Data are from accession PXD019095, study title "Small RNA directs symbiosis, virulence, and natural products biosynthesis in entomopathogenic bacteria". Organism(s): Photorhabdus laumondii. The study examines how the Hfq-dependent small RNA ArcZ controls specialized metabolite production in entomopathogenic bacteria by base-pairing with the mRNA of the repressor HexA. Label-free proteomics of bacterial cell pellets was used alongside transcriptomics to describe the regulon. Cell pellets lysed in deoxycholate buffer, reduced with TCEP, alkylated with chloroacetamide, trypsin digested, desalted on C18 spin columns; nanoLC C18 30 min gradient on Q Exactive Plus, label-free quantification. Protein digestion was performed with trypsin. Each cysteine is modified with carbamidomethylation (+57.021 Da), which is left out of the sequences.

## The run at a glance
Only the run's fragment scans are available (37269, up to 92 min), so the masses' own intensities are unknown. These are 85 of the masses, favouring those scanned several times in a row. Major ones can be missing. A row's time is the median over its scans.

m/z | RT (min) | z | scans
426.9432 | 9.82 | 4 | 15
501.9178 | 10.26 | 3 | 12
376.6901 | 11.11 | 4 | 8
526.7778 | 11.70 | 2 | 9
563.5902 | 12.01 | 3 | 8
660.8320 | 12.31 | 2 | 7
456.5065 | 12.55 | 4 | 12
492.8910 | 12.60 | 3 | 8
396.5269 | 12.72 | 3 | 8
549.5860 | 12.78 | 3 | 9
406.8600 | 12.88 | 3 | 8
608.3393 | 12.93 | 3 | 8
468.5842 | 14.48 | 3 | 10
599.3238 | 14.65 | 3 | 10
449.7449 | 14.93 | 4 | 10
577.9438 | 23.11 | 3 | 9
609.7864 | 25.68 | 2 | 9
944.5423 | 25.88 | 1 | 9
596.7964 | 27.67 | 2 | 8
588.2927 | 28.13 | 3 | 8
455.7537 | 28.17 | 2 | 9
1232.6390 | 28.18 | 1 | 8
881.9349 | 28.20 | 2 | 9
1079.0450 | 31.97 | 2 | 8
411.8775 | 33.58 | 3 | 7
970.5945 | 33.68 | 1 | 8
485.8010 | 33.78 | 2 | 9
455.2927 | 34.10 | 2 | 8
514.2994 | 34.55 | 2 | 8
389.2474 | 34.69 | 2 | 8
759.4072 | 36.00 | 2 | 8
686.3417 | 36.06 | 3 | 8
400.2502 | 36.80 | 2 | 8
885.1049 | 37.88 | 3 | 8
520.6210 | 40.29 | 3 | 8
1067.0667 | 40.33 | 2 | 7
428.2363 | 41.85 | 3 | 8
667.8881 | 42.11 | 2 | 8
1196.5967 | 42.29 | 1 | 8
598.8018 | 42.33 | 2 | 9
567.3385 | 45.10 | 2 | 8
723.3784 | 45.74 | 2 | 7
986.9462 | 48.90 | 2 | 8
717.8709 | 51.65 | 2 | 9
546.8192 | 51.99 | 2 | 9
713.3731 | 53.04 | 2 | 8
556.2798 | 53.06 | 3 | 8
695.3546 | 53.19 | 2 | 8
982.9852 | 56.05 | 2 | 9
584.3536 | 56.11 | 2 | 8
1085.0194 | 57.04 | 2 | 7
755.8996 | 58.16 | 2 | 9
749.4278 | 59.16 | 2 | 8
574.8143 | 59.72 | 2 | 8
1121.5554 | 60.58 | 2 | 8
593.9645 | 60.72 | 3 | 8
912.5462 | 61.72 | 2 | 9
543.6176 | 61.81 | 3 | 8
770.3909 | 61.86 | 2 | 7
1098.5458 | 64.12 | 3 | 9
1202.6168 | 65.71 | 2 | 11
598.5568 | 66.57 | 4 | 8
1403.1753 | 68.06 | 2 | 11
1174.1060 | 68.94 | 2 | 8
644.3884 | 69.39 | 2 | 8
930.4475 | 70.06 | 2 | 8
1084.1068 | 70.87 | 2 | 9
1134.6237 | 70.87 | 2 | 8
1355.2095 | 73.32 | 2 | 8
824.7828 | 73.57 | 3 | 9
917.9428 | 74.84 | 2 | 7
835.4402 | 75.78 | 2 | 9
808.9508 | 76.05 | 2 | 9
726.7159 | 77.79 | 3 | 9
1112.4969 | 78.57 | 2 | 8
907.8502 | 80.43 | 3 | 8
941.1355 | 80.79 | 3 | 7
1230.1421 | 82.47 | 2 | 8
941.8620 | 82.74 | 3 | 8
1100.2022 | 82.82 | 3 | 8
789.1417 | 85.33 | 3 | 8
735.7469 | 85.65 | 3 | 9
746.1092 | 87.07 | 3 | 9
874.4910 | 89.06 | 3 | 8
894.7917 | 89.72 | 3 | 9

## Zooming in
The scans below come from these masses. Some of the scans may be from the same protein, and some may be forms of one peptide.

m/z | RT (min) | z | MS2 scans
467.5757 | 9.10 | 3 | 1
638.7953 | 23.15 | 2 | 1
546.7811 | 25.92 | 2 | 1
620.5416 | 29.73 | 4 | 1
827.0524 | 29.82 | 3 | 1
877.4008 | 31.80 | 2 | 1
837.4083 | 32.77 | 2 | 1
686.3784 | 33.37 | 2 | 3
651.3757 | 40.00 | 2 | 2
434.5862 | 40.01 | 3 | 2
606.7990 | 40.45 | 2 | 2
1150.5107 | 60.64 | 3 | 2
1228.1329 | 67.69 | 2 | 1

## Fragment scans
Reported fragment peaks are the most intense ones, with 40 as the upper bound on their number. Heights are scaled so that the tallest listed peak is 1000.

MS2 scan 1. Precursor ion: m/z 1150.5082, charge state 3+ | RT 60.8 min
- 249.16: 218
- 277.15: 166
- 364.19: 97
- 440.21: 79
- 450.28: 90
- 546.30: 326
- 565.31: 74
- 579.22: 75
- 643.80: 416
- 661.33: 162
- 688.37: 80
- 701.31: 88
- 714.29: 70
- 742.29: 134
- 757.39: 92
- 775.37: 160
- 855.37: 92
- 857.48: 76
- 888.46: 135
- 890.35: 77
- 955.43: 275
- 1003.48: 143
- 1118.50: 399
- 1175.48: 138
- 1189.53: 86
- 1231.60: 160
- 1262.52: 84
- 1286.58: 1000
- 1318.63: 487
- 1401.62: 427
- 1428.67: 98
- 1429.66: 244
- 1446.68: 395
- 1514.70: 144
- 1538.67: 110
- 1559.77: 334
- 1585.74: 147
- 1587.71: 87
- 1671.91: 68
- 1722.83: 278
Proposed peptide: no peptide assigned

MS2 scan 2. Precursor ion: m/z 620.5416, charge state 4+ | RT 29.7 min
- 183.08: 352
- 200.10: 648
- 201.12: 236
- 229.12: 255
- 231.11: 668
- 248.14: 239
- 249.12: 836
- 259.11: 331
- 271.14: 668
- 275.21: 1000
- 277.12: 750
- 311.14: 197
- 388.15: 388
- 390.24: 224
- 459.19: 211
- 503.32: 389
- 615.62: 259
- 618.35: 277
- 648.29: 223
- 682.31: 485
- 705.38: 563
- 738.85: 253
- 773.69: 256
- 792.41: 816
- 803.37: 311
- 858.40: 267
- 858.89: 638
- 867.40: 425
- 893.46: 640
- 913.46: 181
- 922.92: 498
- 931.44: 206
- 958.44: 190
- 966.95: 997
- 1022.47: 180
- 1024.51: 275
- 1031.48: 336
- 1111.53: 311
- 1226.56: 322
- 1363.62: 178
Proposed peptide: AAQFEAQQELHDSMTSSDLDKK
Match confidence: 0.98
Lower-ranked matches: none found
Protein: PspA/IM30 family protein (GPY51_15470, A0A6L9JN24)
Assigned peaks: 275.21 y2+ +KK; 390.24 y3+ +D; 503.32 y4+ +L; 705.38 y6+ +SD; 792.41 y7+ +S; 893.46 y8+ +T; 1111.53 y10+ +SM; 1226.56 y11+ +D; 1363.62 y12+ +H; 682.31 y12++; 738.85 y13++ +L; 803.37 y14++ +E; 867.40 y15++ +Q; 966.95 y17++ +AQ; 1031.48 y18++ +E; 271.14 b3+ +AAQ; 858.40 y15-H2O++; 858.89 y15-NH3++; 958.44 y17-NH3++; 1022.47 y18-H2O++; 200.10 internal AQ; 201.12 internal DL-CO; 229.12 internal DL; 249.12 internal FE-CO; 259.11 internal FE-H2O; 277.12 internal FE

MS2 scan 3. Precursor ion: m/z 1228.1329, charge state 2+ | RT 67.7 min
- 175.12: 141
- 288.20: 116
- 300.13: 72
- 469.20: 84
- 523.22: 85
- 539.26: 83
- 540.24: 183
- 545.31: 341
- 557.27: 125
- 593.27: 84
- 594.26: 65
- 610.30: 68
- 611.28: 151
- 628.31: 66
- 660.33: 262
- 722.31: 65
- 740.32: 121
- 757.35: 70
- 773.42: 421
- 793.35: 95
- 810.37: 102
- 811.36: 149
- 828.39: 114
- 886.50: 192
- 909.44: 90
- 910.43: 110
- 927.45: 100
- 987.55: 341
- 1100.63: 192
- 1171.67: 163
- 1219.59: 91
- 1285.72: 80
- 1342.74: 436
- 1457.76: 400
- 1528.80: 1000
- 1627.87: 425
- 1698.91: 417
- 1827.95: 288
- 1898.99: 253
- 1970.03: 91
Proposed peptide: GTVNNAAEAVADGNALTILDQEIR
Match confidence: 0.90
Lower-ranked matches: none found
Protein: PspA/IM30 family protein (GPY51_15470, A0A6L9JN24)
Assigned peaks: 175.12 y1+ +R; 288.20 y2+ +I; 545.31 y4+ +QE; 660.33 y5+ +D; 773.42 y6+ +L; 886.50 y7+ +I; 987.55 y8+ +T; 1100.63 y9+ +L; 1171.67 y10+ +A; 1285.72 y11+ +N; 1342.74 y12+ +G; 1457.76 y13+ +D; 1528.80 y14+ +A; 1627.87 y15+ +V; 1698.91 y16+ +A; 1827.95 y17+ +E; 1898.99 y18+ +A; 1970.03 y19+ +A; 557.27 b6+; 628.31 b7+ +A; 757.35 b8+ +E; 828.39 b9+ +A; 927.45 b10+ +V; 469.20 b5-NH3+; 539.26 b6-H2O+; 540.24 b6-NH3+; 610.30 b7-H2O+; 611.28 b7-NH3+; 740.32 b8-NH3+; 810.37 b9-H2O+; 811.36 b9-NH3+; 909.44 b10-H2O+; 910.43 b10-NH3+; 300.13 internal NNA

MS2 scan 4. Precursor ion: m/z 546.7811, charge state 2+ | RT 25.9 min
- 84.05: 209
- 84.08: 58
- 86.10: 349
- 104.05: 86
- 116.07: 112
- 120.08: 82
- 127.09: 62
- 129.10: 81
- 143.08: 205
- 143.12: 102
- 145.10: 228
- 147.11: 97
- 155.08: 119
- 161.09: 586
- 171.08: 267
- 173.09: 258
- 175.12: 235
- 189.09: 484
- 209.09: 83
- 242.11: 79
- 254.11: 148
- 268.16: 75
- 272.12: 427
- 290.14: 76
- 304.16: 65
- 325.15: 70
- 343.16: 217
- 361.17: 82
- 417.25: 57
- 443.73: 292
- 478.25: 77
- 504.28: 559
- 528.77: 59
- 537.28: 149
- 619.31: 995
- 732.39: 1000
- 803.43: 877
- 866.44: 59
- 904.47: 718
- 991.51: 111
Proposed peptide: TSTALDSLER
Match confidence: 0.99
Lower-ranked matches: none found
Protein: PspA/IM30 family protein (GPY51_15470, A0A6L9JN24)
Assigned peaks: 175.12 y1+ +R; 304.16 y2+ +E; 417.25 y3+ +L; 504.28 y4+ +S; 619.31 y5+ +D; 732.39 y6+ +L; 803.43 y7+ +A; 904.47 y8+ +T; 991.51 y9+ +S; 189.09 b2+ +TS; 290.14 b3+ +T; 361.17 b4+ +A; 443.73 y8-H2O++; 171.08 b2-H2O+; 272.12 b3-H2O+; 343.16 b4-H2O+; 161.09 a2+; 145.10 internal TA-CO; 155.08 internal TA-H2O; 173.09 internal TA; 84.05 imm(E-H2O); 86.10 imm(L/I)

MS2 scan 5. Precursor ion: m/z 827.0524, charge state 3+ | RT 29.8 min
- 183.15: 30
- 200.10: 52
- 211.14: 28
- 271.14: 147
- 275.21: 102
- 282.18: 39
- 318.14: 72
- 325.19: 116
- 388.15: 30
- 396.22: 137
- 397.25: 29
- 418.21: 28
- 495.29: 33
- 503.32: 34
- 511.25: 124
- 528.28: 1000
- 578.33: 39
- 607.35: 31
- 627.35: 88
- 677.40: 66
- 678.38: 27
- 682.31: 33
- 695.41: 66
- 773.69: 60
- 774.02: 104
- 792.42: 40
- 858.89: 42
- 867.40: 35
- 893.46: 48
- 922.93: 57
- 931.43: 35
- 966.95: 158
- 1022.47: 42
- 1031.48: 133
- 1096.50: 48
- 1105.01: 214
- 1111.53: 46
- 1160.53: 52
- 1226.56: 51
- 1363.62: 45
The same neutral mass as scan 2, at another charge and at about the same time. The peaks in common include that scan's y8+, y10+, y11+, y12+, y12++, y15++, y17++ and y18++.
Proposed peptide: AAQFEAQQELHDSMTSSDLDKK
Match confidence: 0.99
Lower-ranked matches: none found
Protein: PspA/IM30 family protein (GPY51_15470, A0A6L9JN24)
Assigned peaks: 275.21 y2+ +KK; 503.32 y4+ +LD; 792.42 y7+ +SSD; 893.46 y8+ +T; 1111.53 y10+ +SM; 1226.56 y11+ +D; 1363.62 y12+ +H; 682.31 y12++; 867.40 y15++ +QEL; 966.95 y17++ +AQ; 1031.48 y18++ +E; 1105.01 y19++ +F; 271.14 b3+ +AAQ; 418.21 b4+ +F; 858.89 y15-NH3++; 1022.47 y18-H2O++; 1096.50 y19-NH3++; 1160.53 y20-NH3++

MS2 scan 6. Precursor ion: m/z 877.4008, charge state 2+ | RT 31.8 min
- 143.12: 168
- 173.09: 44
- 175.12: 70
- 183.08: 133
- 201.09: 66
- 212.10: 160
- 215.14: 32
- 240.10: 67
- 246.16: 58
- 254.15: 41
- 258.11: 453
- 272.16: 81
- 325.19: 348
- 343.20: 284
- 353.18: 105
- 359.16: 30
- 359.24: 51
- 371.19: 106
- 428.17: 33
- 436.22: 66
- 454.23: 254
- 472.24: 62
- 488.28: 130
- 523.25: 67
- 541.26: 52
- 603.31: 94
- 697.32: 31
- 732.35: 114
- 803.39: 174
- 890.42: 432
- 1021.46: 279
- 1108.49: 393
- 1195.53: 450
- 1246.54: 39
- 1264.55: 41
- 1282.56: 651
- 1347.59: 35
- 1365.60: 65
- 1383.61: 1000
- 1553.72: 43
Proposed peptide: EAGITSSSMSAEDELAR
Match confidence: 0.99
Lower-ranked matches: none found
Protein: PspA/IM30 family protein (GPY51_15470, A0A6L9JN24)
Assigned peaks: 175.12 y1+ +R; 246.16 y2+ +A; 359.24 y3+ +L; 488.28 y4+ +E; 603.31 y5+ +D; 732.35 y6+ +E; 803.39 y7+ +A; 890.42 y8+ +S; 1021.46 y9+ +M; 1108.49 y10+ +S; 1195.53 y11+ +S; 1282.56 y12+ +S; 1383.61 y13+ +T; 1553.72 y15+ +GI; 201.09 b2+ +EA; 258.11 b3+ +G; 371.19 b4+ +I; 472.24 b5+ +T; 1264.55 y12-H2O+; 1365.60 y13-H2O+; 183.08 b2-H2O+; 240.10 b3-H2O+; 353.18 b4-H2O+; 454.23 b5-H2O+; 541.26 b6-H2O+; 173.09 a2+; 343.20 a4+; 215.14 internal IT; 254.15 internal GIT-H2O; 272.16 internal GIT

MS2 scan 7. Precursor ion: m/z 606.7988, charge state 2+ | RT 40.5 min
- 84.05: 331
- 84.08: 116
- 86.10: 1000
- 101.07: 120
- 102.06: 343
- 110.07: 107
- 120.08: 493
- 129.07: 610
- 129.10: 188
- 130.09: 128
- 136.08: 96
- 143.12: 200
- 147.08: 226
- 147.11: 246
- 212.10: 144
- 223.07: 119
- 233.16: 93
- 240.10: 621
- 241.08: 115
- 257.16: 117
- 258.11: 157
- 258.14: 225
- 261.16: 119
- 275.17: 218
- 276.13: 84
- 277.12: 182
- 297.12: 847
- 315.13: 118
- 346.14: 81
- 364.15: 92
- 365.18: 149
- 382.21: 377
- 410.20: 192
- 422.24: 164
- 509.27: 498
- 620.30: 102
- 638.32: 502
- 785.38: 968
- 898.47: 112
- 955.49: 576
Proposed peptide: EQGLFESFQK
Match confidence: 0.99
Lower-ranked matches: none found
Protein: PspA/IM30 family protein (GPY51_15470, A0A6L9JN24)
Assigned peaks: 147.11 y1+ +K; 275.17 y2+ +Q; 422.24 y3+ +F; 509.27 y4+ +S; 638.32 y5+ +E; 785.38 y6+ +F; 898.47 y7+ +L; 955.49 y8+ +G; 258.11 b2+ +EQ; 315.13 b3+ +G; 129.10 y1-H2O+; 130.09 y1-NH3+; 257.16 y2-H2O+; 258.14 y2-NH3+; 620.30 y5-H2O+; 240.10 b2-H2O+; 241.08 b2-NH3+; 297.12 b3-H2O+; 410.20 b4-H2O+; 102.06 a1+; 233.16 internal LF-CO; 261.16 internal LF; 276.13 internal FQ; 277.12 internal FE; 346.14 internal FES-H2O; 364.15 internal FES; 84.05 imm(E-H2O); 84.08 imm(K-NH3); 86.10 imm(L/I); 101.07 imm(Q); 120.08 imm(F)

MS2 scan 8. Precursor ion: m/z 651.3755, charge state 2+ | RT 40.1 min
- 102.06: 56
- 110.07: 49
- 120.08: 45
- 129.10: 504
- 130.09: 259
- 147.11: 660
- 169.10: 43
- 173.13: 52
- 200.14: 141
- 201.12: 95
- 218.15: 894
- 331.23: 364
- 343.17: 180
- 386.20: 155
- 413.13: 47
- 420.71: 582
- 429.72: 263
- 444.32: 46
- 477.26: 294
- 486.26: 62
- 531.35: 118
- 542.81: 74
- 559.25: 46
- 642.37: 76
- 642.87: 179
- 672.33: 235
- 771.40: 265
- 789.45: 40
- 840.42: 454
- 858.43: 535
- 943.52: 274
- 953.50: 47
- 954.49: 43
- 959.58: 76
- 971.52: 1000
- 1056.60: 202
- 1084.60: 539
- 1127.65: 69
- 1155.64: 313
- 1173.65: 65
Proposed peptide: RADESLVSIIAK
Match confidence: 0.99
Lower-ranked matches: none found
Protein: PspA/IM30 family protein (GPY51_15470, A0A6L9JN24)
Assigned peaks: 147.11 y1+ +K; 218.15 y2+ +A; 331.23 y3+ +I; 444.32 y4+ +I; 531.35 y5+ +S; 959.58 y9+; 343.17 b3+ +RAD; 559.25 b5+ +ES; 672.33 b6+ +L; 771.40 b7+ +V; 386.20 b7++; 858.43 b8+ +S; 429.72 b8++; 971.52 b9+ +I; 486.26 b9++; 1084.60 b10+ +I; 542.81 b10++; 1155.64 b11+ +A; 129.10 y1-H2O+; 130.09 y1-NH3+; 200.14 y2-H2O+; 201.12 y2-NH3+; 1056.60 y10-H2O+; 840.42 b8-H2O+; 420.71 b8-H2O++; 953.50 b9-H2O+; 954.49 b9-NH3+; 477.26 b9-H2O++; 943.52 a9+; 1127.65 a11+; 642.37 prec-H2O++; 642.87 prec-NH3++; 102.06 imm(E)

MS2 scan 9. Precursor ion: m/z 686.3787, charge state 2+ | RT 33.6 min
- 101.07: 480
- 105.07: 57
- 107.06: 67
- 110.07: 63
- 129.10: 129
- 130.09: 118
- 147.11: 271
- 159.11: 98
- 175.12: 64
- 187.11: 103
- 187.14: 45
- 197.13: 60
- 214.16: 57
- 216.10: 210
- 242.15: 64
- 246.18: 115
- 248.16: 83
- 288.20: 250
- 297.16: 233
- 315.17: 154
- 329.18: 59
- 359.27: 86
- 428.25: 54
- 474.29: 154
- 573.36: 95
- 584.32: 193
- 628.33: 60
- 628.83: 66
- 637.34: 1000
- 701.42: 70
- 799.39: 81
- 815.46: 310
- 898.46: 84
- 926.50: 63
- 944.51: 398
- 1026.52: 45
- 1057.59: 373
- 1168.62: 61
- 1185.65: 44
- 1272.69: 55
Proposed peptide: VSQLENQVDLVK
Match confidence: 0.99
Lower-ranked matches: none found
Protein: PspA/IM30 family protein (GPY51_15470, A0A6L9JN24)
Assigned peaks: 147.11 y1+ +K; 246.18 y2+ +V; 359.27 y3+ +L; 474.29 y4+ +D; 573.36 y5+ +V; 701.42 y6+ +Q; 815.46 y7+ +N; 944.51 y8+ +E; 1057.59 y9+ +L; 1185.65 y10+ +Q; 1272.69 y11+ +S; 187.11 b2+ +VS; 315.17 b3+ +Q; 428.25 b4+ +L; 799.39 b7+ +ENQ; 898.46 b8+ +V; 129.10 y1-H2O+; 130.09 y1-NH3+; 926.50 y8-H2O+; 1168.62 y10-NH3+; 584.32 y10-H2O++; 628.33 y11-NH3++; 297.16 b3-H2O+; 159.11 a2+; 214.16 internal QL-CO; 216.10 internal SQ; 242.15 internal QL; 329.18 internal SQL; 101.07 imm(Q); 628.83 y11-NH3++ M+1

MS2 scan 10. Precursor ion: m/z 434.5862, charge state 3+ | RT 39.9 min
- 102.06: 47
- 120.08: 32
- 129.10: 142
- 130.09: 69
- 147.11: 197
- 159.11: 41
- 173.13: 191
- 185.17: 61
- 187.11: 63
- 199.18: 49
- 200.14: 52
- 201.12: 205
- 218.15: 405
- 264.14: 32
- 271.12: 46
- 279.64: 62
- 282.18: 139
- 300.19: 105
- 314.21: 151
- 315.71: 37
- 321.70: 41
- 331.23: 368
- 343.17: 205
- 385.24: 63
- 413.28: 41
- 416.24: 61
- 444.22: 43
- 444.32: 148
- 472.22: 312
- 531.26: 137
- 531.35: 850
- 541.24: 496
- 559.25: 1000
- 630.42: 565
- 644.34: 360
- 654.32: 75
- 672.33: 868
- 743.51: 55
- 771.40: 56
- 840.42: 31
Same neutral mass as scan 8, in a different charge state and at about the same time. The peaks in common include scan 8's b5+, b6+, b7+, y1+, y2+, y3+, y4+ and y5+.
Proposed peptide: RADESLVSIIAK
Match confidence: 0.99
Lower-ranked matches: none found
Protein: PspA/IM30 family protein (GPY51_15470, A0A6L9JN24)
Assigned peaks: 147.11 y1+ +K; 218.15 y2+ +A; 331.23 y3+ +I; 444.32 y4+ +I; 531.35 y5+ +S; 630.42 y6+ +V; 315.71 y6++; 343.17 b3+ +RAD; 472.22 b4+ +E; 559.25 b5+ +S; 672.33 b6+ +L; 771.40 b7+ +V; 129.10 y1-H2O+; 130.09 y1-NH3+; 200.14 y2-H2O+; 201.12 y2-NH3+; 314.21 y3-NH3+; 541.24 b5-H2O+; 271.12 b5-H2O++; 654.32 b6-H2O+; 840.42 b8-H2O+; 444.22 a4+; 531.26 a5+; 644.34 a6+; 159.11 internal VS-CO; 187.11 internal VS; 282.18 internal SLV-H2O; 300.19 internal SLV; 385.24 internal SIIA; 413.28 internal LVSI; 102.06 imm(E)

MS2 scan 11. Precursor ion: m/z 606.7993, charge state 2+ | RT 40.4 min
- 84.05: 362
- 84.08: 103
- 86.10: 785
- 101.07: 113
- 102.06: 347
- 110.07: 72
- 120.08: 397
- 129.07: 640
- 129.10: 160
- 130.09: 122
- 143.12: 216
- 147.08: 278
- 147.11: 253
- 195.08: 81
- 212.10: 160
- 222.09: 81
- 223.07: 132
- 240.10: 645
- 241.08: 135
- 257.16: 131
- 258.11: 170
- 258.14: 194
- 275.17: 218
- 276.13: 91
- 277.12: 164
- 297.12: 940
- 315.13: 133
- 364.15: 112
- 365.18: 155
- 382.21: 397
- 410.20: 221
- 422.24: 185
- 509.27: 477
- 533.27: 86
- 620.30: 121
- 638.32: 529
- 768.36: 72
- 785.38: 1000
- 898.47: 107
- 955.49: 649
Same precursor as scan 7 and at about the same time. The peaks in common include that scan's y1+, y2+, y3+, y4+, y5+, y6+, y7+ and y8+.
Proposed peptide: EQGLFESFQK
Match confidence: 0.99
Lower-ranked matches: none found
Protein: PspA/IM30 family protein (GPY51_15470, A0A6L9JN24)
Assigned peaks: 147.11 y1+ +K; 275.17 y2+ +Q; 422.24 y3+ +F; 509.27 y4+ +S; 638.32 y5+ +E; 785.38 y6+ +F; 898.47 y7+ +L; 955.49 y8+ +G; 258.11 b2+ +EQ; 315.13 b3+ +G; 129.10 y1-H2O+; 130.09 y1-NH3+; 257.16 y2-H2O+; 258.14 y2-NH3+; 620.30 y5-H2O+; 768.36 y6-NH3+; 533.27 y9-H2O++; 240.10 b2-H2O+; 241.08 b2-NH3+; 297.12 b3-H2O+; 410.20 b4-H2O+; 102.06 a1+; 276.13 internal FQ; 277.12 internal FE; 364.15 internal FES; 84.05 imm(E-H2O); 84.08 imm(K-NH3); 86.10 imm(L/I); 101.07 imm(Q); 120.08 imm(F)

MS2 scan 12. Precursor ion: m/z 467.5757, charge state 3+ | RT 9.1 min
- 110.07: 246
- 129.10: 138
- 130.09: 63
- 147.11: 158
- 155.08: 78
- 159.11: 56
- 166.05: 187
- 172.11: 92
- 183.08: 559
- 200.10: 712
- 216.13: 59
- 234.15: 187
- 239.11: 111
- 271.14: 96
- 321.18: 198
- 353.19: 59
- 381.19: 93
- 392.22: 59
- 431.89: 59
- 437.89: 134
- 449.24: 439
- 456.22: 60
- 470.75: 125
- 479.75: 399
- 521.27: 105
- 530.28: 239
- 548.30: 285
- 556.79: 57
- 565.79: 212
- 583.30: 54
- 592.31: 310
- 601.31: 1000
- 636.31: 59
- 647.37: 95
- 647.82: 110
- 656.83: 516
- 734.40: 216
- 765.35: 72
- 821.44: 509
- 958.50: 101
Proposed peptide: AQAATHSSVVGASSK
Match confidence: 0.99
Lower-ranked matches: none found
Protein: PspA/IM30 family protein (GPY51_15470, A0A6L9JN24)
Assigned peaks: 147.11 y1+ +K; 234.15 y2+ +S; 321.18 y3+ +S; 392.22 y4+ +A; 449.24 y5+ +G; 548.30 y6+ +V; 647.37 y7+ +V; 734.40 y8+ +S; 821.44 y9+ +S; 958.50 y10+ +H; 479.75 y10++; 530.28 y11++ +T; 565.79 y12++ +A; 601.31 y13++ +A; 200.10 b2+ +AQ; 271.14 b3+ +A; 129.10 y1-H2O+; 130.09 y1-NH3+; 216.13 y2-H2O+; 470.75 y10-H2O++; 521.27 y11-H2O++; 556.79 y12-H2O++; 592.31 y13-H2O++; 656.83 y14-NH3++; 183.08 b2-NH3+; 172.11 a2+; 239.11 internal TH; 381.19 internal AATH; 110.07 imm(H)

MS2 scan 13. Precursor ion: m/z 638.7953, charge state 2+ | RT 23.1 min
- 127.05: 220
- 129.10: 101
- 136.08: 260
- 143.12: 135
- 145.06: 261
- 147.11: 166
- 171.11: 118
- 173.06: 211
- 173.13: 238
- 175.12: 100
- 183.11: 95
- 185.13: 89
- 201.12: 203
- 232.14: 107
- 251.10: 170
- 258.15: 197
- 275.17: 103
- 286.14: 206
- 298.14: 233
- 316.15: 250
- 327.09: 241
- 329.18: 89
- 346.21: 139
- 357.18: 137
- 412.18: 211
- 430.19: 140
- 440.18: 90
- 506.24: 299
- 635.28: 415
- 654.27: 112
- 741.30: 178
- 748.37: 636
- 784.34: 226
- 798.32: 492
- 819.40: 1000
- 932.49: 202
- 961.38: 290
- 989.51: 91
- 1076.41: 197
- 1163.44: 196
Proposed peptide: GDN[+0.9840]GLALECAQK
Match confidence: 0.99
Lower-ranked matches: none found
Protein: PspA/IM30 family protein (GPY51_15470, A0A6L9JN24)
Assigned peaks: 147.11 y1+ +K; 275.17 y2+ +Q; 346.21 y3+ +A; 506.24 y4+ +C; 635.28 y5+ +E; 748.37 y6+ +L; 819.40 y7+ +A; 932.49 y8+ +L; 989.51 y9+ +G; 173.06 b2+ +GD; 129.10 y1-H2O+; 258.15 y2-NH3+; 329.18 y3-NH3+; 327.09 b4-H2O+; 440.18 b5-H2O+; 145.06 a2+; 143.12 internal GL-CO; 171.11 internal GL; 185.13 internal LA; 286.14 internal N[+0.9840]GL; 357.18 internal N[+0.9840]GLA

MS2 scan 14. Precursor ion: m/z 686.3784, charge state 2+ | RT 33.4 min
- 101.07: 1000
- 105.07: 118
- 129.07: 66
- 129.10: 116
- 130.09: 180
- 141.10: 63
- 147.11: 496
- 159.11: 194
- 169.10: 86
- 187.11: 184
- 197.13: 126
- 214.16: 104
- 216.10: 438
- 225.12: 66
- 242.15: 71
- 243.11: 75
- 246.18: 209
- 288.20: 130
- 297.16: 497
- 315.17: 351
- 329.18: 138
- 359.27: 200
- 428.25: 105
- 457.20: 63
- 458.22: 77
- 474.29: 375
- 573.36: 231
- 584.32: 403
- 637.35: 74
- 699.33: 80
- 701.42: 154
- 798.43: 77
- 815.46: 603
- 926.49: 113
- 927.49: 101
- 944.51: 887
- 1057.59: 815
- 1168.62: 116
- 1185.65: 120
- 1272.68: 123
Same precursor as scan 9 and at about the same time. Shared peaks include that scan's y4+, y5+, y6+, y7+, y8+, y9+, y10+ and y11+.
Proposed peptide: VSQLENQVDLVK
Match confidence: 0.99
Lower-ranked matches: none found
Protein: PspA/IM30 family protein (GPY51_15470, A0A6L9JN24)
Assigned peaks: 147.11 y1+ +K; 246.18 y2+ +V; 359.27 y3+ +L; 474.29 y4+ +D; 573.36 y5+ +V; 701.42 y6+ +Q; 815.46 y7+ +N; 944.51 y8+ +E; 1057.59 y9+ +L; 1185.65 y10+ +Q; 1272.68 y11+ +S; 187.11 b2+ +VS; 315.17 b3+ +Q; 428.25 b4+ +L; 129.10 y1-H2O+; 130.09 y1-NH3+; 926.49 y8-H2O+; 927.49 y8-NH3+; 1168.62 y10-NH3+; 584.32 y10-H2O++; 169.10 b2-H2O+; 297.16 b3-H2O+; 159.11 a2+; 214.16 internal QL-CO; 216.10 internal SQ; 242.15 internal QL; 243.11 internal NQ; 329.18 internal SQL; 457.20 internal NQVD; 458.22 internal SQLE; 101.07 imm(Q)

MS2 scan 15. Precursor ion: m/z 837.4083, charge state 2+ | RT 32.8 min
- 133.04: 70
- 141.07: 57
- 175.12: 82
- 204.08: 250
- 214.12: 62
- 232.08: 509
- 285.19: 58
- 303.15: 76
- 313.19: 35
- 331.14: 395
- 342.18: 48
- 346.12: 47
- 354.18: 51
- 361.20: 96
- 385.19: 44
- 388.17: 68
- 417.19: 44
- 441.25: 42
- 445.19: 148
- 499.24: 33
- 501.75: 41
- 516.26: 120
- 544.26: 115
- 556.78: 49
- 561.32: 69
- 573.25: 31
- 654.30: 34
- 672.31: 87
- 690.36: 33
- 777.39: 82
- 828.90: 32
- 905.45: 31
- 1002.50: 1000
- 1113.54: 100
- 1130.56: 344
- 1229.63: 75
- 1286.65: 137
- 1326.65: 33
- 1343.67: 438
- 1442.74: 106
Proposed peptide: no peptide assigned

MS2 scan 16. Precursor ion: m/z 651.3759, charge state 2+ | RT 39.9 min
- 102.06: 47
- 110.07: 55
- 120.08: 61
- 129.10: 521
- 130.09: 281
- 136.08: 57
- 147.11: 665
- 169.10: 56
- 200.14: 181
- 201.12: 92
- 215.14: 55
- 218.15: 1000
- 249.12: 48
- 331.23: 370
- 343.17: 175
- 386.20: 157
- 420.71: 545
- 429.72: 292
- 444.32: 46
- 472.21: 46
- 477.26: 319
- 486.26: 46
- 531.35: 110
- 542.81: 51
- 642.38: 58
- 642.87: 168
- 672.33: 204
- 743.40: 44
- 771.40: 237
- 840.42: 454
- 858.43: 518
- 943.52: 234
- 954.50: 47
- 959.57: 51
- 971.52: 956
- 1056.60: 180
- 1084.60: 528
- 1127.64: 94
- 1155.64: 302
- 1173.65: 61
The same neutral mass as scan 10, at another charge and at about the same time. Recurring here: that scan's b4+, b6+, b7+, y1+, y2+, y3+, y4+ and y5+.
Proposed peptide: RADESLVSIIAK
Match confidence: 0.99
Lower-ranked matches: none found
Protein: PspA/IM30 family protein (GPY51_15470, A0A6L9JN24)
Assigned peaks: 147.11 y1+ +K; 218.15 y2+ +A; 331.23 y3+ +I; 444.32 y4+ +I; 531.35 y5+ +S; 959.57 y9+; 343.17 b3+ +RAD; 472.21 b4+ +E; 672.33 b6+ +SL; 771.40 b7+ +V; 386.20 b7++; 858.43 b8+ +S; 429.72 b8++; 971.52 b9+ +I; 486.26 b9++; 1084.60 b10+ +I; 542.81 b10++; 1155.64 b11+ +A; 129.10 y1-H2O+; 130.09 y1-NH3+; 200.14 y2-H2O+; 201.12 y2-NH3+; 840.42 b8-H2O+; 420.71 b8-H2O++; 954.50 b9-NH3+; 477.26 b9-H2O++; 743.40 a7+; 943.52 a9+; 1056.60 a10+; 1127.64 a11+; 642.38 prec-H2O++; 642.87 prec-NH3++; 102.06 imm(E)

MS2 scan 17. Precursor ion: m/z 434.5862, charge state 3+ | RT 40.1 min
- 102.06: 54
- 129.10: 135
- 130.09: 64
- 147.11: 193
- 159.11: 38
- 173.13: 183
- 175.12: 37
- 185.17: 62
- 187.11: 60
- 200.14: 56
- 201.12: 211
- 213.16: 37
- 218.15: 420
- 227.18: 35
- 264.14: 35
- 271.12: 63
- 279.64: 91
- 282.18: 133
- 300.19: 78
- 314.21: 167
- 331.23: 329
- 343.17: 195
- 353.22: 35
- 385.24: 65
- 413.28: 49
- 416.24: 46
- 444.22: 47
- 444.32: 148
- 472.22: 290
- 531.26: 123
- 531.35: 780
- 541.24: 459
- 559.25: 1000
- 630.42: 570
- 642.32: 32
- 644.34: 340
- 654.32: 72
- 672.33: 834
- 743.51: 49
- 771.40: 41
Same precursor as scan 10 and at about the same time. Shared peaks include that scan's b6+, b7+, y1+, y2+, y3+, y4+, y5+ and y6+.
Proposed peptide: RADESLVSIIAK
Match confidence: 0.99
Lower-ranked matches: none found
Protein: PspA/IM30 family protein (GPY51_15470, A0A6L9JN24)
Assigned peaks: 147.11 y1+ +K; 218.15 y2+ +A; 331.23 y3+ +I; 444.32 y4+ +I; 531.35 y5+ +S; 630.42 y6+ +V; 343.17 b3+ +RAD; 472.22 b4+ +E; 559.25 b5+ +S; 672.33 b6+ +L; 771.40 b7+ +V; 129.10 y1-H2O+; 130.09 y1-NH3+; 200.14 y2-H2O+; 201.12 y2-NH3+; 314.21 y3-NH3+; 541.24 b5-H2O+; 271.12 b5-H2O++; 654.32 b6-H2O+; 444.22 a4+; 531.26 a5+; 644.34 a6+; 159.11 internal VS-CO; 185.17 internal LV-CO; 187.11 internal VS; 213.16 internal LV; 227.18 internal II; 282.18 internal SLV-H2O; 300.19 internal SLV; 385.24 internal SIIA; 413.28 internal LVSI; 102.06 imm(E)

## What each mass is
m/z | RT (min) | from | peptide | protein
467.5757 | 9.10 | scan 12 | AQAATHSSVVGASSK | PspA/IM30 family protein (A0A6L9JN24)
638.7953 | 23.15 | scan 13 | GDN[+0.9840]GLALECAQK | PspA/IM30 family protein (A0A6L9JN24)
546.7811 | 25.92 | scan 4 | TSTALDSLER | PspA/IM30 family protein (A0A6L9JN24)
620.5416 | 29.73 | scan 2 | AAQFEAQQELHDSMTSSDLDKK | PspA/IM30 family protein (A0A6L9JN24)
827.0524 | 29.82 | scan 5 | AAQFEAQQELHDSMTSSDLDKK | PspA/IM30 family protein (A0A6L9JN24)
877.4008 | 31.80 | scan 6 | EAGITSSSMSAEDELAR | PspA/IM30 family protein (A0A6L9JN24)
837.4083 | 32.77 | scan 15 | not assigned | -
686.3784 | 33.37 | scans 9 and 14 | VSQLENQVDLVK | PspA/IM30 family protein (A0A6L9JN24)
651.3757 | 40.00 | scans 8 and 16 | RADESLVSIIAK | PspA/IM30 family protein (A0A6L9JN24)
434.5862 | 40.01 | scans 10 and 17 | RADESLVSIIAK | PspA/IM30 family protein (A0A6L9JN24)
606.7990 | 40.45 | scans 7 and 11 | EQGLFESFQK | PspA/IM30 family protein (A0A6L9JN24)
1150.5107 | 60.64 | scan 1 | not assigned | -
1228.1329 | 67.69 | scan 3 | GTVNNAAEAVADGNALTILDQEIR | PspA/IM30 family protein (A0A6L9JN24)

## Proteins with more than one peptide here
- Scans 2, 3, 4, 5, 6, 7, 8, 9, 10, 11, 12, 13, 14, 16 and 17: 9 peptides of PspA/IM30 family protein (GPY51_15470, A0A6L9JN24). These scans cover residues 13-36, 44-55, 84-95, 106-115, 131-142, 150-174, 183-204 and 207-223 of its 227 residues.